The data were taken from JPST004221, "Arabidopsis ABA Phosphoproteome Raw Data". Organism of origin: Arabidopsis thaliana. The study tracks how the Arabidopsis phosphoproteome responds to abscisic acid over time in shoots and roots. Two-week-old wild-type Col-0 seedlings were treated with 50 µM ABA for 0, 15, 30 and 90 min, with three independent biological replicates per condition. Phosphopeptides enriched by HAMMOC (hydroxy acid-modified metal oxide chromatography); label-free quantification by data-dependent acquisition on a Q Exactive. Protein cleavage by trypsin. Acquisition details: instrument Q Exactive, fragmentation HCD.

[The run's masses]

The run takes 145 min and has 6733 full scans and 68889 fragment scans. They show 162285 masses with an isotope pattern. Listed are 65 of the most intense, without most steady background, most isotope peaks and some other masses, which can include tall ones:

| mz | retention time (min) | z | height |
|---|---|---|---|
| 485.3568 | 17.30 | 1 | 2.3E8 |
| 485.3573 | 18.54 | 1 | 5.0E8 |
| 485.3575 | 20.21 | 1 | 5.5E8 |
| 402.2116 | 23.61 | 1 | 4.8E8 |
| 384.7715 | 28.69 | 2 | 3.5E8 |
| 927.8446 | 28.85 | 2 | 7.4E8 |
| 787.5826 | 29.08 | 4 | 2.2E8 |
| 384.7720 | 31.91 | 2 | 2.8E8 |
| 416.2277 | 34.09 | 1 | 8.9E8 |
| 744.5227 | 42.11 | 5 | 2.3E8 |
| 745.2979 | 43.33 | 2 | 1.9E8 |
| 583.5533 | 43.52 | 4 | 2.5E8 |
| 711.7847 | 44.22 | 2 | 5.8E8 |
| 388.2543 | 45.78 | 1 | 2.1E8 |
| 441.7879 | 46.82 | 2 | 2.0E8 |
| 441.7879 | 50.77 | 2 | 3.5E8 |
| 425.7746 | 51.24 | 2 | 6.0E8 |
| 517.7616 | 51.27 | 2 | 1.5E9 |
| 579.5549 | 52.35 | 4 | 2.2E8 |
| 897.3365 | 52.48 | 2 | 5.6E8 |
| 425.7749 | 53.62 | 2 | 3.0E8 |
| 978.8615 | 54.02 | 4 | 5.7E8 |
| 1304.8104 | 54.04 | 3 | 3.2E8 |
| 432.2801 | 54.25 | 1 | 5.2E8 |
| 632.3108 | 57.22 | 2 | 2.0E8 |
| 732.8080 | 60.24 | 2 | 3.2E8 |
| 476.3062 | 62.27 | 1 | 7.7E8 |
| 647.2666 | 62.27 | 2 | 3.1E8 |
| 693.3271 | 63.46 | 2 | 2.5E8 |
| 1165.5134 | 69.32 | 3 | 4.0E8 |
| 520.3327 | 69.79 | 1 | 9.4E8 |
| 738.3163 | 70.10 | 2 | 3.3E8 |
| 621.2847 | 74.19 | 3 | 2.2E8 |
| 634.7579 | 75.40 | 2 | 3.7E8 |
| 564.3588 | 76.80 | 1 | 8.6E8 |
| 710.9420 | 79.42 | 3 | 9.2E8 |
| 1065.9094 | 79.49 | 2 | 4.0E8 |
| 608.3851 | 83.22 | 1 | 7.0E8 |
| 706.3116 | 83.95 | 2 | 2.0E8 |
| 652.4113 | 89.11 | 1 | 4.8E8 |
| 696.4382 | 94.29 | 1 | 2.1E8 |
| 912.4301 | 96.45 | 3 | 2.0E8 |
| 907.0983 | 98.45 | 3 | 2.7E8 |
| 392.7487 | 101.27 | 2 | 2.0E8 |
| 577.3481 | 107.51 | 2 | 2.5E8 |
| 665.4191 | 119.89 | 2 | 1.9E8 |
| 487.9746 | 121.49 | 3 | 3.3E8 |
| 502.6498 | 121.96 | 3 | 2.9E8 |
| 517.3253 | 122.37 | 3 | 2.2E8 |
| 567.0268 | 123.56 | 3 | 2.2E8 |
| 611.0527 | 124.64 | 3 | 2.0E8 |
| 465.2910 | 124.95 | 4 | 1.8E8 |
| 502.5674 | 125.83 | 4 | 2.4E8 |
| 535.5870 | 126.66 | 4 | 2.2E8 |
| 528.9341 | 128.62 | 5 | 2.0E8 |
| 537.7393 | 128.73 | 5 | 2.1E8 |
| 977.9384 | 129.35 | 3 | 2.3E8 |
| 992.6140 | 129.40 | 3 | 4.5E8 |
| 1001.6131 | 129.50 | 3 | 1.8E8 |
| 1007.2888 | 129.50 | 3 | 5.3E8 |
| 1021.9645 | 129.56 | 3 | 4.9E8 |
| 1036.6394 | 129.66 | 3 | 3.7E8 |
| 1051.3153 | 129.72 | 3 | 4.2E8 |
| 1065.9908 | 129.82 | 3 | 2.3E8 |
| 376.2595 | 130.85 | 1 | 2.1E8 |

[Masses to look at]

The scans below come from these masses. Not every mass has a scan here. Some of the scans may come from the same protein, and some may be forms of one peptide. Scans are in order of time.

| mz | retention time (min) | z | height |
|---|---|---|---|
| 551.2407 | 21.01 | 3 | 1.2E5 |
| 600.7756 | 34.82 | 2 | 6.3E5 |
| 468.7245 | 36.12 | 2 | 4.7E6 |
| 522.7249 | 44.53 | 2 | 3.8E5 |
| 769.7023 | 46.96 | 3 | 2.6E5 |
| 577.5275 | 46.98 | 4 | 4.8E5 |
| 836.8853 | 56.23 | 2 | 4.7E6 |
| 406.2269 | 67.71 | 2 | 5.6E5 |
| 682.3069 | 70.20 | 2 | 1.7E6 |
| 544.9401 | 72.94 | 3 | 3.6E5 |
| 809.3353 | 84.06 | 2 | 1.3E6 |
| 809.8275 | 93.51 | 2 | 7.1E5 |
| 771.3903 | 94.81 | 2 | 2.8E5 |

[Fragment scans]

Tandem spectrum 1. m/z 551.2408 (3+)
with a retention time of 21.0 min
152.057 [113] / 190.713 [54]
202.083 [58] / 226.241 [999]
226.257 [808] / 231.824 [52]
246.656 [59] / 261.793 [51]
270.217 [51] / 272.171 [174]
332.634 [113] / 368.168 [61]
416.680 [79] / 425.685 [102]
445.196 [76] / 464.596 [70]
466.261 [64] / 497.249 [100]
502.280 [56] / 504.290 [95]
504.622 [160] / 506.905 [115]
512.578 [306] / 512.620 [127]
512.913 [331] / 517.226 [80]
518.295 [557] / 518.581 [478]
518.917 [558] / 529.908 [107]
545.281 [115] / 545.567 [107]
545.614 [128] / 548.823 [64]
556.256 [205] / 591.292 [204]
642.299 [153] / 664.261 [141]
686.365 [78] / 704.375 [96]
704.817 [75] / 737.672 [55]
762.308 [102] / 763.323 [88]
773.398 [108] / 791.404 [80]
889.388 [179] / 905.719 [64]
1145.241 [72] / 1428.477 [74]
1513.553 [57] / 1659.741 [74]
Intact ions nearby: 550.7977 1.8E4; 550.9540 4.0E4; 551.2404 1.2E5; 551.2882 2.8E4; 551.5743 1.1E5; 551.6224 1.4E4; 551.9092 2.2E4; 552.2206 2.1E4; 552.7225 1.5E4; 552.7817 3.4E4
Fragment assignments:
518.917  parent-H3PO4(3+) M+1
518.581  parent-H3PO4(3+)
591.292  y5-H3PO4
889.388  y7
664.261  b6
332.634  b6(2+)
529.908  parent-CH4SO(3+)
545.567  parent-NH3(3+)
762.308  y13(2+)
425.685  b8(2+)
704.375  y6-H3PO4
763.323  b7
517.226  b5
791.404  y7-H3PO4
416.680  b8-H2O(2+)
445.196  y7(2+)
First choice: KSEGDM[Oxidation]VSLSS[Phospho]C[Carbamidomethyl]KK [0.55] / KSEGDM[Oxidation]VSLS[Phospho]SC[Carbamidomethyl]KK [0.30]
The site of the modification is ambiguous.

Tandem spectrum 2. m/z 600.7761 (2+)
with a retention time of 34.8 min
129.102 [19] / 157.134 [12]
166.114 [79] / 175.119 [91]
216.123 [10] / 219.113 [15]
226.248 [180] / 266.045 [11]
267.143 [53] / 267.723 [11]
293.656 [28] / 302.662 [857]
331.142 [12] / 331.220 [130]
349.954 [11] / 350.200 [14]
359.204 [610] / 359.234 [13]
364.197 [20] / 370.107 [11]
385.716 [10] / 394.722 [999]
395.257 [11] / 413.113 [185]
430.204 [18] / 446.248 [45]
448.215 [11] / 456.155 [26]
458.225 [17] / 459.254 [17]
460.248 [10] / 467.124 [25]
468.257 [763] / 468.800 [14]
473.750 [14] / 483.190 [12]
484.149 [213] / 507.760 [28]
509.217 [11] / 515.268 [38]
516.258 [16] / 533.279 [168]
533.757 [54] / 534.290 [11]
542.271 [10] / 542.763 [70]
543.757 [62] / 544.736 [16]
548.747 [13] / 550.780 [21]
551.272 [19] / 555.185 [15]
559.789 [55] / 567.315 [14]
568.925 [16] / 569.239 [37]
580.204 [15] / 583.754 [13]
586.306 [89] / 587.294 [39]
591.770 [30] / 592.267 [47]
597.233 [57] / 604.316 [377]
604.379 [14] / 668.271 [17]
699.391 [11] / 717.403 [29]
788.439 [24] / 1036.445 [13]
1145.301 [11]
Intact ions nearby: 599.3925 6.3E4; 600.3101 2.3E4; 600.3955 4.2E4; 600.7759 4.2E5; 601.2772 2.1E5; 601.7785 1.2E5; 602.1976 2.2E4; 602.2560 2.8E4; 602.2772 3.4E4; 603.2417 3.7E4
Fragment assignments:
394.722  y7(2+)
302.662  y5(2+)
468.257  y8(2+)
359.204  y6(2+)
604.316  y5
484.149  b4
413.113  b3
533.279  y4
331.220  y2
175.119  y1
586.306  y5-H2O
543.757  y9(2+)
597.233  b5
592.267  parent-NH3(2+)
446.248  y3
587.294  y5-NH3
515.268  y4-H2O
569.239  a5
591.770  parent-H2O(2+)
717.403  y6
293.656  y5-H2O(2+)
456.155  a4
467.124  b4-NH3
788.439  y7
430.204  int(ASDR)
459.254  y8-H2O(2+)
668.271  b6
580.204  b5-NH3
219.113  int(FA)
350.200  y6-H2O(2+)
483.190  int(C[Trioxidation]FAI)
266.045  b2
370.107  int(C[Trioxidation]FA)
699.391  y6-H2O
385.716  y7-H2O(2+)
First choice: NC[Trioxidation]FAIASDRR [0.90]

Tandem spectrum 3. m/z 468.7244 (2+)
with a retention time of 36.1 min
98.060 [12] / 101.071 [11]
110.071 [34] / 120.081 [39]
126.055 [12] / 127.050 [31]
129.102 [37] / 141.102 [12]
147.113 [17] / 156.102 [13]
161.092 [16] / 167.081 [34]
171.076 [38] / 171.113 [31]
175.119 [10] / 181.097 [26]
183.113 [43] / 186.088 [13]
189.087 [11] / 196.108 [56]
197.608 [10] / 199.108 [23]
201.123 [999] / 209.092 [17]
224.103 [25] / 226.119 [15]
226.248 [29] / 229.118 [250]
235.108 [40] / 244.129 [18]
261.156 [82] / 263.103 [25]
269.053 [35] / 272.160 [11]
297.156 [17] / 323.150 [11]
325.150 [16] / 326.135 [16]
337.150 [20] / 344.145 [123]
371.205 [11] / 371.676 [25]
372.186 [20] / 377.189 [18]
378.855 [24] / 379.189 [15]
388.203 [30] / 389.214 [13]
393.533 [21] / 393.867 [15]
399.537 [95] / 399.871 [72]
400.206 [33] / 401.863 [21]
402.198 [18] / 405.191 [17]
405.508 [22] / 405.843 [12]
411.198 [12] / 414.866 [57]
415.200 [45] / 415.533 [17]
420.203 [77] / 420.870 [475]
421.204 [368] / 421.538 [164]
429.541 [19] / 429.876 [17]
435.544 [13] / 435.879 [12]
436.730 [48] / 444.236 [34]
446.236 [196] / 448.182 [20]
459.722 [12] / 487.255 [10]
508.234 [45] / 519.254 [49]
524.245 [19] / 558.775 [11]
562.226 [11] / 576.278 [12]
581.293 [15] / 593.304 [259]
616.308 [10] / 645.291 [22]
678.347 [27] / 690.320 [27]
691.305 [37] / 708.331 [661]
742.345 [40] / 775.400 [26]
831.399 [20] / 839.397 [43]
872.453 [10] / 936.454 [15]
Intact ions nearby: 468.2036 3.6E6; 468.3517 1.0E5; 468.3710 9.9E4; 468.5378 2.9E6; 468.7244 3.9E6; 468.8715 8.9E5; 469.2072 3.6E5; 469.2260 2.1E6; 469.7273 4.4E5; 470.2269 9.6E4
Fragment assignments:
201.123  a2
708.331  y6
593.304  y5
229.118  b2
446.236  y4
344.145  b3
261.156  y2
235.108  int(DF-CO)
120.081  immonium F
129.102  y1-H2O
691.305  y6-NH3
690.320  y6-H2O
263.103  int(DF)
372.186  y3-NH3
448.182  int(DFGQ)
244.129  y2-NH3
297.156  y5(2+)
147.113  y1
326.135  b3-H2O
186.088  int(GQ)
389.214  y3
459.722  parent-H2O(2+)
576.278  y5-NH3
371.205  y3-H2O
101.071  immonium Q
First choice: DLDFGQNK [0.99]

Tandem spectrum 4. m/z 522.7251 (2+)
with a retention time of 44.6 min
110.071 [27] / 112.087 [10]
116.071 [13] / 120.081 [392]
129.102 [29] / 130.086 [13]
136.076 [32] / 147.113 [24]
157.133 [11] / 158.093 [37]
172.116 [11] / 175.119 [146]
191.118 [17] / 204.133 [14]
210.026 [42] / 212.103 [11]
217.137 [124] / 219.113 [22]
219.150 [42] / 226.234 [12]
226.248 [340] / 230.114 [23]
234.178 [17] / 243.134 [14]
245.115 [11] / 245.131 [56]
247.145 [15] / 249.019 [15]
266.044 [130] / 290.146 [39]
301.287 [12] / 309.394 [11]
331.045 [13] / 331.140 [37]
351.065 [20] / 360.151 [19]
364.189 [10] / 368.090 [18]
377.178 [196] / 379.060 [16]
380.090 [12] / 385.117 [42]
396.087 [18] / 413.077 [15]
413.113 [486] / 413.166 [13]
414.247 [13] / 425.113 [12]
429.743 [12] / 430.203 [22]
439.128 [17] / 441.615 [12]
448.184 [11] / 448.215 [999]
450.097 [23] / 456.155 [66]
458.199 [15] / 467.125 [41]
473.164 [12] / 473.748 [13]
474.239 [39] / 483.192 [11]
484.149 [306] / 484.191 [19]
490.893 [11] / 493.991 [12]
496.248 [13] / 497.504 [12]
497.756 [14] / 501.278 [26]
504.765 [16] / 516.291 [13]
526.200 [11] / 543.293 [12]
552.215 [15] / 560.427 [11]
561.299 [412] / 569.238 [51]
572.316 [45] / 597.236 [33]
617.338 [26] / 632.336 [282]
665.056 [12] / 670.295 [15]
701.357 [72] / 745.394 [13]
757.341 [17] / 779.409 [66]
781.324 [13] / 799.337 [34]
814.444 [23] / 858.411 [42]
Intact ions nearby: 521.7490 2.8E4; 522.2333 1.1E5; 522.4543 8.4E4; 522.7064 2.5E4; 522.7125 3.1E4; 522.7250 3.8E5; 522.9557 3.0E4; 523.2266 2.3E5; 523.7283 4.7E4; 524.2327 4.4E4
Relative to scan 2, this peptide measures about 156.10 Da lighter. Shared peaks include that scan's b2, b3, b4, b5 and y1. Shifted by that mass: scan 2's y3 to 290.146 (y2 here), y4 to 377.178 (y3 here), y5 to 448.215 (y4 here), y6 to 561.299 (y5 here), y7 to 632.336 (y6 here).
Fragment assignments:
448.215  y4
413.113  b3
561.299  y5
120.081  immonium F
484.149  b4
632.336  y6
377.178  y3
175.119  y1
266.044  b2
456.155  a4
779.409  y7
569.238  a5
385.117  a3
467.125  b4-NH3
290.146  y2
158.093  y1-NH3
597.236  b5
219.113  int(FA)
430.203  y4-H2O
360.151  y3-NH3
396.087  b3-NH3
191.118  int(FA-CO)
249.019  b2-NH3
543.293  y5-H2O
483.192  int(C[Trioxidation]FAI)
112.087  immonium R-NH3
First choice: NC[Trioxidation]FAIASDR [0.90]

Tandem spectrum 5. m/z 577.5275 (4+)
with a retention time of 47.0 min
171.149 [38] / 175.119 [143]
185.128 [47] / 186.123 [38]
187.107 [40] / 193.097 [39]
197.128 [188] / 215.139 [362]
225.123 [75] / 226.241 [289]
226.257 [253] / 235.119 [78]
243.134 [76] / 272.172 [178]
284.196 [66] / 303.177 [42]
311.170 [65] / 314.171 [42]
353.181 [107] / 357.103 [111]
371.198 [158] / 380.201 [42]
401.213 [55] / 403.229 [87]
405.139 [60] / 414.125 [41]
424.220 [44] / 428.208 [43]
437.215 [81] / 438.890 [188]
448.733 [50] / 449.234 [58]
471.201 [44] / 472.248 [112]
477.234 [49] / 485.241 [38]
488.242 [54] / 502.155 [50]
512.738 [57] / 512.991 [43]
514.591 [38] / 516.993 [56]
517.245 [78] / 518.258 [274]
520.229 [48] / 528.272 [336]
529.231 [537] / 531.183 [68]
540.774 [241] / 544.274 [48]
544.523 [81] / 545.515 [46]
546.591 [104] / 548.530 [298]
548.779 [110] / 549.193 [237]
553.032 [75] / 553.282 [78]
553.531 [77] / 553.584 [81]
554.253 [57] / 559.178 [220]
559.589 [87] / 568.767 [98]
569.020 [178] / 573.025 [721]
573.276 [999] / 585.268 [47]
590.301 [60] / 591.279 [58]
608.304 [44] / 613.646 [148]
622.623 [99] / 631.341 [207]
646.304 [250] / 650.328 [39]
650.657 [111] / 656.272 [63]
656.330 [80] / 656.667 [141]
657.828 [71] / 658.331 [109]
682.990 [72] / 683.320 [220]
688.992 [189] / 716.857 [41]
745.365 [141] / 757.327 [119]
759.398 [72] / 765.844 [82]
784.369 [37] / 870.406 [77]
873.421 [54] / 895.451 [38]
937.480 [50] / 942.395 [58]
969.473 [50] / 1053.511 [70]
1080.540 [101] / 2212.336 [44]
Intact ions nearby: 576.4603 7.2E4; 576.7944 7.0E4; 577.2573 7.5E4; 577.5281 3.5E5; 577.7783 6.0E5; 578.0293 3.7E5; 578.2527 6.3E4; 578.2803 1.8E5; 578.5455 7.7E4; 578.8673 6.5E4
Fragment assignments:
573.276  parent-NH3(4+)
573.025  parent-H2O(4+)
215.139  a2
518.258  y4
646.304  y16(3+)
540.774  y9(2+)
631.341  y5
688.992  y17(3+)
438.890  y11(3+)
175.119  y1
658.331  y11(2+) M+1
353.181  b3-H2O
546.591  y13(3+)
1080.540  y9
622.623  y15(3+)
559.589  b14(3+)
403.229  y3
765.844  b13-H2O(2+)
517.245  y17(4+) M+1
235.119  int(PH)
553.282  parent-H3PO4(4+) M+1
553.531  parent-H3PO4(4+) M+2
243.134  b2
553.032  parent-H3PO4(4+)
225.123  b2-H2O
759.398  y6
657.828  y11(2+)
516.993  y17(4+)
448.733  y7(2+)
185.128  int(AI)
424.220  b4-H2O
380.201  y6(2+)
First choice: ELQAIDRS[Phospho]PHPSHQIDVER [0.99]

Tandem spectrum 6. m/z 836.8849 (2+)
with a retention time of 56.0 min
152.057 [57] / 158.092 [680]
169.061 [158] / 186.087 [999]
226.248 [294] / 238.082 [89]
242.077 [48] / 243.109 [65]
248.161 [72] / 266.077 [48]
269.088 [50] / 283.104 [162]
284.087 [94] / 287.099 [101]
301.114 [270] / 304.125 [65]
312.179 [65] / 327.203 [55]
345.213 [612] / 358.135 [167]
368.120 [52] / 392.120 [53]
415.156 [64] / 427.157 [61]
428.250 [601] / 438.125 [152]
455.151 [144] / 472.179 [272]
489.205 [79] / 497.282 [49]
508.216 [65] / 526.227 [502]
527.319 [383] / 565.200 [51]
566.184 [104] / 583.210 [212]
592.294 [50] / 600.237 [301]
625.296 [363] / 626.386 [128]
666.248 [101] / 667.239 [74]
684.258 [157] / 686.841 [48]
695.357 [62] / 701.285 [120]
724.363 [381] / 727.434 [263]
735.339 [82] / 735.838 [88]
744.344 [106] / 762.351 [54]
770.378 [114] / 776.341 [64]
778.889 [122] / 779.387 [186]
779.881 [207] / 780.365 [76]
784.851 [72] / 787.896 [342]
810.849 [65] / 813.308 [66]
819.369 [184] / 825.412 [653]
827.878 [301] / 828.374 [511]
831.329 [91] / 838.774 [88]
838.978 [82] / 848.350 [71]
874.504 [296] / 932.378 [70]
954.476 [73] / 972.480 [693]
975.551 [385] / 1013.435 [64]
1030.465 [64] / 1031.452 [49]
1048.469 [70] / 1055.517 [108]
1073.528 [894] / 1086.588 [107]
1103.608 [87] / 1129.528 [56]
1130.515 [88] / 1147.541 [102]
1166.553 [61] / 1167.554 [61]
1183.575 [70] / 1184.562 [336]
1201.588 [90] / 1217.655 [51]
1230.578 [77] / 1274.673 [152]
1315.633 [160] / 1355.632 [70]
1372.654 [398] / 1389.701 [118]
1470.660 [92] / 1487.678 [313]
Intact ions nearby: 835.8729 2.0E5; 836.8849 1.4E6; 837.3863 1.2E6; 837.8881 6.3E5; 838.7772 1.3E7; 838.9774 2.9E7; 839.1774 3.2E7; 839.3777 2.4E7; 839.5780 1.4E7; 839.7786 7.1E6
Fragment assignments:
186.087  b2
1073.528  y9
972.480  y8
158.092  a2
825.412  y7
345.213  y3
428.250  y4-H3PO4
828.374  parent-NH3(2+)
526.227  y4
1372.654  y12
975.551  y9-H3PO4
527.319  y5-H3PO4
724.363  y6
625.296  y5
787.896  parent-H3PO4(2+)
1184.562  y10-NH3
1487.678  y13
600.237  b6
827.878  parent-H2O(2+)
874.504  y8-H3PO4
472.179  b5
301.114  b3
727.434  y7-H3PO4
583.210  b6-NH3
358.135  b4
283.104  b3-H2O
1315.633  y11
169.061  b2-NH3
684.258  b7-NH3
1274.673  y12-H3PO4
455.151  b5-NH3
626.386  y6-H3PO4
701.285  b7
1389.701  y13-H3PO4
1055.517  y9-H2O
744.344  y13(2+)
1147.541  b11
287.099  int(DGN)
284.087  b3-NH3
1470.660  y13-NH3
831.329  b8-NH3
1201.588  y10
735.838  y13-H2O(2+) M+1
1130.515  b11-NH3
1103.608  y10-H3PO4
735.339  y13-H2O(2+)
1230.578  b12-H3PO4
954.476  y8-H2O
248.161  y2
848.350  b8
1048.469  b10
1355.632  y12-NH3
1183.575  y10-H2O
932.378  b9-NH3
243.109  int(NQ)
508.216  y4-H2O
415.156  int(DGNQ)
1030.465  b10-H2O
695.357  y13-H3PO4(2+)
1129.528  b11-H2O
327.203  y3-H2O
1217.655  y11-H3PO4
592.294  y10-H2O(2+)
1031.452  b10-NH3
First choice: NADGNQTFTVVT[Phospho]PTK [0.98]

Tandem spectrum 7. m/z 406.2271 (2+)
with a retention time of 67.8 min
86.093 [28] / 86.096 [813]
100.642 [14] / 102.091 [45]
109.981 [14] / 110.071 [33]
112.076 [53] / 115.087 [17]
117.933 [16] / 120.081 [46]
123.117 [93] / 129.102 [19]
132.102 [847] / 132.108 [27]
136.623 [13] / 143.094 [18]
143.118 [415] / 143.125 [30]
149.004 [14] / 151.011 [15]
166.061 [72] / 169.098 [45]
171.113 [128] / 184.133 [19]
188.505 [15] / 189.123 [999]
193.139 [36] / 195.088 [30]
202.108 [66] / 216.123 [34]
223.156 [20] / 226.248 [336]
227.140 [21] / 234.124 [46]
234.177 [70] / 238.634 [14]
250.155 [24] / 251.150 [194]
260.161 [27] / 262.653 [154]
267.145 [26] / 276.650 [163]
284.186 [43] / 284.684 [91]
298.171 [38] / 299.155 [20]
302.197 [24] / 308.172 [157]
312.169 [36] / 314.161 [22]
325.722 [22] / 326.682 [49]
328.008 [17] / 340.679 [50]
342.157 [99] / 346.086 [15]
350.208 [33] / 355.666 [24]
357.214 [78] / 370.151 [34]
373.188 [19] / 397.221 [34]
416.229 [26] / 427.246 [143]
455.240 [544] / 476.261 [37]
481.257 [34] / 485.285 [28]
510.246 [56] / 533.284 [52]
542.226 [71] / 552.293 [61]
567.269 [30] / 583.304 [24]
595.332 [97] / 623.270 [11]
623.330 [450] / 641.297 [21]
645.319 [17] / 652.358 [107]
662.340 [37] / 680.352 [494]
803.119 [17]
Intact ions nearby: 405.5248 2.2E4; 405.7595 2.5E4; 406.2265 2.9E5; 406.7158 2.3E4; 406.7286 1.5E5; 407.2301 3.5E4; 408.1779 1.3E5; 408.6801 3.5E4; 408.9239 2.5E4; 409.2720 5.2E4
Fragment assignments:
189.123  y2
132.102  y1
86.096  immonium L/I
455.240  b4
680.352  b7
623.330  b6
251.150  b2
276.650  b5(2+)
308.172  b3
427.246  a4
171.113  y2-H2O
652.358  a7
342.157  int(HGF)
595.332  a6
357.214  y4
552.293  b5
340.679  b7(2+)
120.081  immonium F
169.098  int(PA)
662.340  b7-H2O
312.169  b6(2+)
397.221  parent-H2O(2+)
110.071  immonium H
195.088  int(HG)
260.161  y3
223.156  a2
373.188  int(GFPA)
First choice: IHGFPAGL [0.98]

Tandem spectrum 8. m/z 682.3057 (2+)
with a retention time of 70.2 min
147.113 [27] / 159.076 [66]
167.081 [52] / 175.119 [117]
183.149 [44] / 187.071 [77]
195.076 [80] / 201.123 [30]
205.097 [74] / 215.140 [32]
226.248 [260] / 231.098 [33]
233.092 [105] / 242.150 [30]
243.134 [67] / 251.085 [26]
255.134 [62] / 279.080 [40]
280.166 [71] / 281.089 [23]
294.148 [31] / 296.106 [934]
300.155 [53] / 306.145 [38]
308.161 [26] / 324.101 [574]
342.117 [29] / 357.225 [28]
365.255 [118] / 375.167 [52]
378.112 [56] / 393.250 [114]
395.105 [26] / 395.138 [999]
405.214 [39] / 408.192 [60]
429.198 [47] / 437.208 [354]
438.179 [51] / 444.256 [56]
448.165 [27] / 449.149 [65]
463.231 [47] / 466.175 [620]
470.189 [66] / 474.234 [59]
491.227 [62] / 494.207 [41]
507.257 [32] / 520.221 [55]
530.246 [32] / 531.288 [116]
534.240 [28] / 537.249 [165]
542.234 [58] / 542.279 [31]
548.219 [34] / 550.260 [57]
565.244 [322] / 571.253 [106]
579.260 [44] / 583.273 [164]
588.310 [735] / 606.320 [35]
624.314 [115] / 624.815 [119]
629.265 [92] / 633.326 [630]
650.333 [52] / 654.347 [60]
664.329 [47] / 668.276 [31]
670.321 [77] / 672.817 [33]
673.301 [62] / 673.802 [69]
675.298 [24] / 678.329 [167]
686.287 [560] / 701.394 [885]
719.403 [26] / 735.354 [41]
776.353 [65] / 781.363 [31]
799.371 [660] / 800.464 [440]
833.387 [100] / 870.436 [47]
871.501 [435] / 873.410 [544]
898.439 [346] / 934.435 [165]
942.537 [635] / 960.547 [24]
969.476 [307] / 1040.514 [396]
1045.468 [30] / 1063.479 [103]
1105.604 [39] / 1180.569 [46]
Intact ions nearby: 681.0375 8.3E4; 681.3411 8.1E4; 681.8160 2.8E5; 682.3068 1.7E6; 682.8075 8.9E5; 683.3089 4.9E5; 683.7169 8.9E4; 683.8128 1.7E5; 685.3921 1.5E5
Fragment assignments:
395.138  b3
296.106  a2
701.394  y7-H3PO4
588.310  y6-H3PO4
799.371  y7
942.537  y10-H3PO4
466.175  b4
324.101  b2
686.287  y6
800.464  y8-H3PO4
871.501  y9-H3PO4
1040.514  y10
898.439  y8
565.244  b5
969.476  y9
678.329  b6
537.249  a5
175.119  y1
531.288  y5-H3PO4
629.265  y5
673.802  parent-H2O(2+) M+1
673.301  parent-H2O(2+)
542.234  y4
444.256  y4-H3PO4
650.333  a6
438.179  y3-NH3
735.354  b7
1105.604  y11-H3PO4
405.214  int(YAAV)
306.145  int(YAA)
781.363  y7-H2O
668.276  y6-H2O
242.150  int(AAV)
201.123  int(SL)
342.117  y2
357.225  y3-H3PO4
448.165  b4-H2O
281.089  int(LS[Phospho])
First choice: C[Carbamidomethyl]YAAVLGSSLS[Phospho]R [0.95]

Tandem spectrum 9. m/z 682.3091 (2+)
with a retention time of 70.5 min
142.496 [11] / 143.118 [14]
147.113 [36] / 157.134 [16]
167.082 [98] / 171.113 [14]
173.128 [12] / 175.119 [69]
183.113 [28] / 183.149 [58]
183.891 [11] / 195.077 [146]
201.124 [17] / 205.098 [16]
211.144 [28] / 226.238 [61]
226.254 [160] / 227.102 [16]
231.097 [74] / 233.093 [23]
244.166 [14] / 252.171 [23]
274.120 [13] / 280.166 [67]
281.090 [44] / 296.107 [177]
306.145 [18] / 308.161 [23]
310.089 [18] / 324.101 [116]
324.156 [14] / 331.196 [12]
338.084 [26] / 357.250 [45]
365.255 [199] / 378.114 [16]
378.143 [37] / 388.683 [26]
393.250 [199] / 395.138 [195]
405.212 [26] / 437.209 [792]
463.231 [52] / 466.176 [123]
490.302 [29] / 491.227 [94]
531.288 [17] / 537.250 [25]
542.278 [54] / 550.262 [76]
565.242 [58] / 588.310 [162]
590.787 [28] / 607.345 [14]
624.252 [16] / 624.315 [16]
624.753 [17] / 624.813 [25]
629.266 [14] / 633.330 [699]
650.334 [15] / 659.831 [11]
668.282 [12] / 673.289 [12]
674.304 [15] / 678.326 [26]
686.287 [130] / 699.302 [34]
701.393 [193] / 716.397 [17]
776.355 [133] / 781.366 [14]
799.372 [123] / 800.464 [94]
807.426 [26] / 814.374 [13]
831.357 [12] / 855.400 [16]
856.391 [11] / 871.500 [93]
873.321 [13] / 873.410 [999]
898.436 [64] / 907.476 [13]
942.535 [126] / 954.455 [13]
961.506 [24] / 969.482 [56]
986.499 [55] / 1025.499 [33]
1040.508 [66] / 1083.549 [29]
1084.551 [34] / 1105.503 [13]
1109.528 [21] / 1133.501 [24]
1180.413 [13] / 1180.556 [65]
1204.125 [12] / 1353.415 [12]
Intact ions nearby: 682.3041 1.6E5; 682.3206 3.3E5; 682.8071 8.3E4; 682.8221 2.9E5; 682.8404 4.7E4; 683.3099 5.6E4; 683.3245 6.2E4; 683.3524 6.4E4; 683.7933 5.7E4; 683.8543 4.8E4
Fragment assignments:
395.138  b3
701.393  y7-H3PO4
296.107  a2
588.310  y6-H3PO4
686.287  y6
942.535  y10-H3PO4
799.372  y7
466.176  b4
324.101  b2
800.464  y8-H3PO4
871.500  y9-H3PO4
175.119  y1
1040.508  y10
898.436  y8
565.242  b5
969.482  y9
678.326  b6
405.212  int(YAAV)
537.250  a5
306.145  int(YAA)
531.288  y5-H3PO4
650.334  a6
629.266  y5
781.366  y7-H2O
668.282  y6-H2O
First choice: C[Carbamidomethyl]YAAVLGSSLS[Phospho]R [0.50] / C[Carbamidomethyl]YAAVLGSS[Phospho]LSR [0.30] / C[Carbamidomethyl]YAAVLGS[Phospho]SLSR [0.20]
The site of the modification is ambiguous.

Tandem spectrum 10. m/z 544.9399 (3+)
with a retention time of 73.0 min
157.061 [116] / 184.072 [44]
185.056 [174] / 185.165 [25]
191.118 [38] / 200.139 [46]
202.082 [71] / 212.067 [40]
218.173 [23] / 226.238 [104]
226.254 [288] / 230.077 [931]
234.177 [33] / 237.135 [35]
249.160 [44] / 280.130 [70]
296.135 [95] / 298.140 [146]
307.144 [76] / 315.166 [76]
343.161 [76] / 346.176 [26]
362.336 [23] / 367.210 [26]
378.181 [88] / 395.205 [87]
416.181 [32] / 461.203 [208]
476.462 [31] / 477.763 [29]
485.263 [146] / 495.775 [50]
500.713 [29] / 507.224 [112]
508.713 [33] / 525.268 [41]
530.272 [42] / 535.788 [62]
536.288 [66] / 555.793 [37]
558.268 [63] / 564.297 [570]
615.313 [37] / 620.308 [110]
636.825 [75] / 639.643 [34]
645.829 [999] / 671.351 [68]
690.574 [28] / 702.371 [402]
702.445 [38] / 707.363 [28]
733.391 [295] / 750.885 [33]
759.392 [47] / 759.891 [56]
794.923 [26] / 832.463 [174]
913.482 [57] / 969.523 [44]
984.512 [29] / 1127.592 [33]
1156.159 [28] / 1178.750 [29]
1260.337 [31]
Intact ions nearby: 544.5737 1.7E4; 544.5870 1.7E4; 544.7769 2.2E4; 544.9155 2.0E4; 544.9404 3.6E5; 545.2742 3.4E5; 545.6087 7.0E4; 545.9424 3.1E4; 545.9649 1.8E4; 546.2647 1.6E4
Fragment assignments:
645.829  y11(2+)
230.077  b2
564.297  y10(2+)
702.371  y12(2+)
733.391  y6
832.463  y7
485.263  y8(2+)
507.224  y4
620.308  y5
296.135  int(GTH)
378.181  y3
395.205  int(GTHV)
307.144  y2
343.161  b3
315.166  a3
636.825  y11-H2O(2+)
202.082  a2
536.288  y9(2+) M+1
535.788  y9(2+)
759.891  y13(2+) M+1
759.392  y13(2+)
969.523  y8
212.067  b2-H2O
237.135  int(HV)
1127.592  y10
750.885  y13-NH3(2+)
First choice: N[Deamidated]NIYGTHVLLEAC[Carbamidomethyl]K [0.65] / NN[Deamidated]IYGTHVLLEAC[Carbamidomethyl]K [0.35]
The site of the modification is ambiguous.

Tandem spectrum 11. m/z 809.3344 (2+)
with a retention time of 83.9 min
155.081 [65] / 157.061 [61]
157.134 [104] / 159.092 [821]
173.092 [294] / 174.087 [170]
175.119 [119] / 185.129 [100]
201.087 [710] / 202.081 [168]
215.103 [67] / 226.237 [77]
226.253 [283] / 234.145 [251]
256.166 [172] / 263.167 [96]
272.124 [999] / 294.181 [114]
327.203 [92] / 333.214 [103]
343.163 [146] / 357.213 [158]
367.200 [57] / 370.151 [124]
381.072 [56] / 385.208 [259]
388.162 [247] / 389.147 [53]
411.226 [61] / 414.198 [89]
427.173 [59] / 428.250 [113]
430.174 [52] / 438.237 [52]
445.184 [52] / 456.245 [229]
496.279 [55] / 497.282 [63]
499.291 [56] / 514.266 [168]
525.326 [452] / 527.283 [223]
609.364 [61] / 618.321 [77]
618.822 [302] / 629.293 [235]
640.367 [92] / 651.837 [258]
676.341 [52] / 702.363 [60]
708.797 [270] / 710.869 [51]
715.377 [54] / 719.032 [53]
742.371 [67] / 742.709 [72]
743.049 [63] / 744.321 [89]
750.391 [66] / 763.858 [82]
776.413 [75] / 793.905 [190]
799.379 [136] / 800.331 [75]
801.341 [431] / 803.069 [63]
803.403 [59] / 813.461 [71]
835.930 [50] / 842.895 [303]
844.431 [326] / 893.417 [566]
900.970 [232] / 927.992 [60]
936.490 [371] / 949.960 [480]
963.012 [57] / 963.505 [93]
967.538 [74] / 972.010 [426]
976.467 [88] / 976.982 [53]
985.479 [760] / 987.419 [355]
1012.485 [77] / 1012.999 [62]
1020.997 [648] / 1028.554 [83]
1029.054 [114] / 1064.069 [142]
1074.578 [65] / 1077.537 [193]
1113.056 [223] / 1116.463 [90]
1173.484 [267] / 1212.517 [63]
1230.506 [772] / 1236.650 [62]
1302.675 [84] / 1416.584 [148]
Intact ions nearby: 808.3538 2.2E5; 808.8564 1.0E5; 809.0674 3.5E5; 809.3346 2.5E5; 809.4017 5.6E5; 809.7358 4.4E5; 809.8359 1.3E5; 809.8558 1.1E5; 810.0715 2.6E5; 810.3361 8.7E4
Fragment assignments:
159.092  immonium W
1230.506  y11
708.797  y12(2+)
1173.484  y10
388.162  b3
174.087  a2
202.081  b2
1416.584  y12
370.151  b3-H2O
175.119  y1
1116.463  y9
800.331  parent-H2O(2+)
427.173  b4-H2O
445.184  b4
First choice: NSWGGFKC[Carbamidomethyl]SC[Carbamidomethyl]SGDR [0.65]

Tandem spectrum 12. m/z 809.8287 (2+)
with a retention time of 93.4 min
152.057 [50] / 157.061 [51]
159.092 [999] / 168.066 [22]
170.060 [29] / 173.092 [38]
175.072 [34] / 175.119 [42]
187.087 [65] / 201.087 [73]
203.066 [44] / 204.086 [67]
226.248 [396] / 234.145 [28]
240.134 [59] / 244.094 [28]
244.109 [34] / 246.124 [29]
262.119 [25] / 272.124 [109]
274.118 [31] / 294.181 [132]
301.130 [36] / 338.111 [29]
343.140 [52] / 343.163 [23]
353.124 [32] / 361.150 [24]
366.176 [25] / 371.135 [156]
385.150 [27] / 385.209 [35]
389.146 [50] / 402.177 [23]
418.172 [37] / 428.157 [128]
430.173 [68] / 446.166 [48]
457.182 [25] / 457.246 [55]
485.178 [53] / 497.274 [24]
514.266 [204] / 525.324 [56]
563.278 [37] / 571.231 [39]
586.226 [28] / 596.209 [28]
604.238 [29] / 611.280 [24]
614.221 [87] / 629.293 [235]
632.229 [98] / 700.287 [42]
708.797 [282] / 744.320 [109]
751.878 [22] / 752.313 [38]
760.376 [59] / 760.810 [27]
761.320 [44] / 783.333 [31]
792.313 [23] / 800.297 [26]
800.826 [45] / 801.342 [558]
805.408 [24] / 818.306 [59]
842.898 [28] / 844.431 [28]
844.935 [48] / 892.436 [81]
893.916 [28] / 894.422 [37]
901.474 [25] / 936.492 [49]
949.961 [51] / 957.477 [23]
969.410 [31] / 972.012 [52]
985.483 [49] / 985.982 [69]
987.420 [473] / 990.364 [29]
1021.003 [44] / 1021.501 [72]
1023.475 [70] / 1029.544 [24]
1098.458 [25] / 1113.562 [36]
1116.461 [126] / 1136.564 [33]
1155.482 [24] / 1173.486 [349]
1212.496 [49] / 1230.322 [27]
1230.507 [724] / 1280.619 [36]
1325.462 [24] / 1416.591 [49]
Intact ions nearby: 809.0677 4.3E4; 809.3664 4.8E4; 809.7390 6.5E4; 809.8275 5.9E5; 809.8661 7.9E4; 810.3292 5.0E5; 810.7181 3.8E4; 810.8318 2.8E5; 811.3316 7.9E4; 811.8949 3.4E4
Fragment assignments:
159.092  immonium W
1230.507  y11
1173.486  y10
708.797  y12(2+)
371.135  b3-H2O
428.157  b4-H2O
1116.461  y9
485.178  b5-H2O
389.146  b3
1212.496  y11-H2O
1416.591  y12
446.166  b4
800.826  parent-H2O(2+)
203.066  b2
761.320  b7-NH3
175.119  y1
700.287  y12-NH3(2+)
752.313  y13(2+)
418.172  a4
301.130  int(WGG)
175.072  a2
244.109  int(WG)
274.118  int(SW)
246.124  int(SW-CO)
262.119  int(GGF)
1098.458  y9-H2O
1155.482  y10-H2O
361.150  a3
First choice: N[Deamidated]SWGGFKC[Carbamidomethyl]SC[Carbamidomethyl]SGDR [0.65]

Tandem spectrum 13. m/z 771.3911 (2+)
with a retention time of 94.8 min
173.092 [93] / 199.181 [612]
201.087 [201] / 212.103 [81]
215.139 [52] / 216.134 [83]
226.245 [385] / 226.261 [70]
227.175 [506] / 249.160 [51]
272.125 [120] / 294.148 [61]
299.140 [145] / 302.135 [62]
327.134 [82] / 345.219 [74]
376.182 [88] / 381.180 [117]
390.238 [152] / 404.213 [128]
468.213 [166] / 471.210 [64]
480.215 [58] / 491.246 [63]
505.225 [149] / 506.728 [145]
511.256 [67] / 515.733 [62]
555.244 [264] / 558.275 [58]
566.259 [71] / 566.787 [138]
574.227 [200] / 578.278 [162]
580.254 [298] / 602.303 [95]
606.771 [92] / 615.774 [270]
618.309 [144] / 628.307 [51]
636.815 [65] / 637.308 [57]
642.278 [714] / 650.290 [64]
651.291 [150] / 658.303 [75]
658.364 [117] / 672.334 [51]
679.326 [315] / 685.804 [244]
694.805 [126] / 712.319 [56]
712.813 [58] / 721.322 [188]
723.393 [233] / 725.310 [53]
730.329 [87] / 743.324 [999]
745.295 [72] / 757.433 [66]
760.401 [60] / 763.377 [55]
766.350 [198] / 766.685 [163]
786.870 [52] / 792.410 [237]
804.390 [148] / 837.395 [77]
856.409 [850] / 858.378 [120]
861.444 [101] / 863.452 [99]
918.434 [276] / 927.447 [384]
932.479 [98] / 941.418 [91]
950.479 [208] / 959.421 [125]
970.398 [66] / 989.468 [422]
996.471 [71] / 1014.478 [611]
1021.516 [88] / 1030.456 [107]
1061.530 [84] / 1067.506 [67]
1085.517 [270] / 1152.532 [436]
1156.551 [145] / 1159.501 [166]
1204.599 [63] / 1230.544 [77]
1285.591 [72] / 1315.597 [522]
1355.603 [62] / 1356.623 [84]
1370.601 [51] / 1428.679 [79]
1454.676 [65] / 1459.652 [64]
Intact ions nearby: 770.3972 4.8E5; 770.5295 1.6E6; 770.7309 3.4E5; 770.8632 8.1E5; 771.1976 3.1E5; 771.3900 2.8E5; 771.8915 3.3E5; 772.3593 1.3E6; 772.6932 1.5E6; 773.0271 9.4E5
Fragment assignments:
199.181  a2
1315.597  y10
227.175  b2
1152.532  y9
989.468  y8
918.434  y7
390.238  b3
505.225  y4
804.390  y6
618.309  y5
376.182  y3
1428.679  y11
658.303  y10(2+)
511.256  int(LYYA)
First choice: ILYYANWLENDK [0.90]

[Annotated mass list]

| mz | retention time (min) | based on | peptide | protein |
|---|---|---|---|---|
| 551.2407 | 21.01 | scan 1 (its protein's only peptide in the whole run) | KSEGDM[Oxidation]VSLSS[Phospho]C[Carbamidomethyl]KK (site uncertain) | HMA4 (rests on one peptide) |
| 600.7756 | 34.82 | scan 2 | NC[Trioxidation]FAIASDRR | PBC1 (or a close relative) |
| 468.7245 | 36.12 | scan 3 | DLDFGQNK | At5g44380 |
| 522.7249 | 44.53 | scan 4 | NC[Trioxidation]FAIASDR | PBC1 (or a close relative) |
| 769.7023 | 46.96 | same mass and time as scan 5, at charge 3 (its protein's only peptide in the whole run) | ELQAIDRS[Phospho]PHPSHQIDVER | MED28 (rests on one peptide) |
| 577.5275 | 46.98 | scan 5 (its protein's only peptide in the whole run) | ELQAIDRS[Phospho]PHPSHQIDVER | MED28 (rests on one peptide) |
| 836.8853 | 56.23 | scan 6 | NADGNQTFTVVT[Phospho]PTK | RHM3 |
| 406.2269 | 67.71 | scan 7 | IHGFPAGL | At5g44380 (or a close relative) |
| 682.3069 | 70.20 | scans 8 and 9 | C[Carbamidomethyl]YAAVLGSSLS[Phospho]R | APUM3 |
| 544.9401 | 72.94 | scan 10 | N[Deamidated]NIYGTHVLLEAC[Carbamidomethyl]K (site uncertain) | RHM3 (or a close relative) |
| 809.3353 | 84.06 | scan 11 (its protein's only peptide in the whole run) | NSWGGFKC[Carbamidomethyl]SC[Carbamidomethyl]SGDR (uncertain) | hypothetical protein (A0A7G2EYX9), if the peptide is right (rests on one peptide) |
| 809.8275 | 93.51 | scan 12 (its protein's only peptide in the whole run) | N[Deamidated]SWGGFKC[Carbamidomethyl]SC[Carbamidomethyl]SGDR (uncertain) | hypothetical protein (A0A7G2EYX9), if the peptide is right (rests on one peptide) |
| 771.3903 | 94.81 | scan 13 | ILYYANWLENDK | At5g44380 |

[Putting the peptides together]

- Scans 2 and 4: 2 peptides of Proteasome subunit beta type-3-A (PBC1, Q9XI05). These scans cover residues 18-27 of its 204 residues. Each could also come from a close relative.
- Scans 3, 7 and 13: 3 peptides of Berberine bridge enzyme-like 24 (At5g44380, Q9FKV0). These scans cover residues 176-183, 441-452 and 485-492 of its 541 residues. 1 of the peptides could also come from a close relative.
- Scans 6 and 10: 2 peptides of Trifunctional UDP-glucose 4,6-dehydratase/UDP-4-keto-6-deoxy-D-glucose 3,5-epimerase/UDP-4-keto-L-rhamnose-reductase RHM3 (RHM3, Q9LH76). These scans cover residues 106-119 and 356-370 of its 664 residues. 1 of the peptides could also come from a close relative.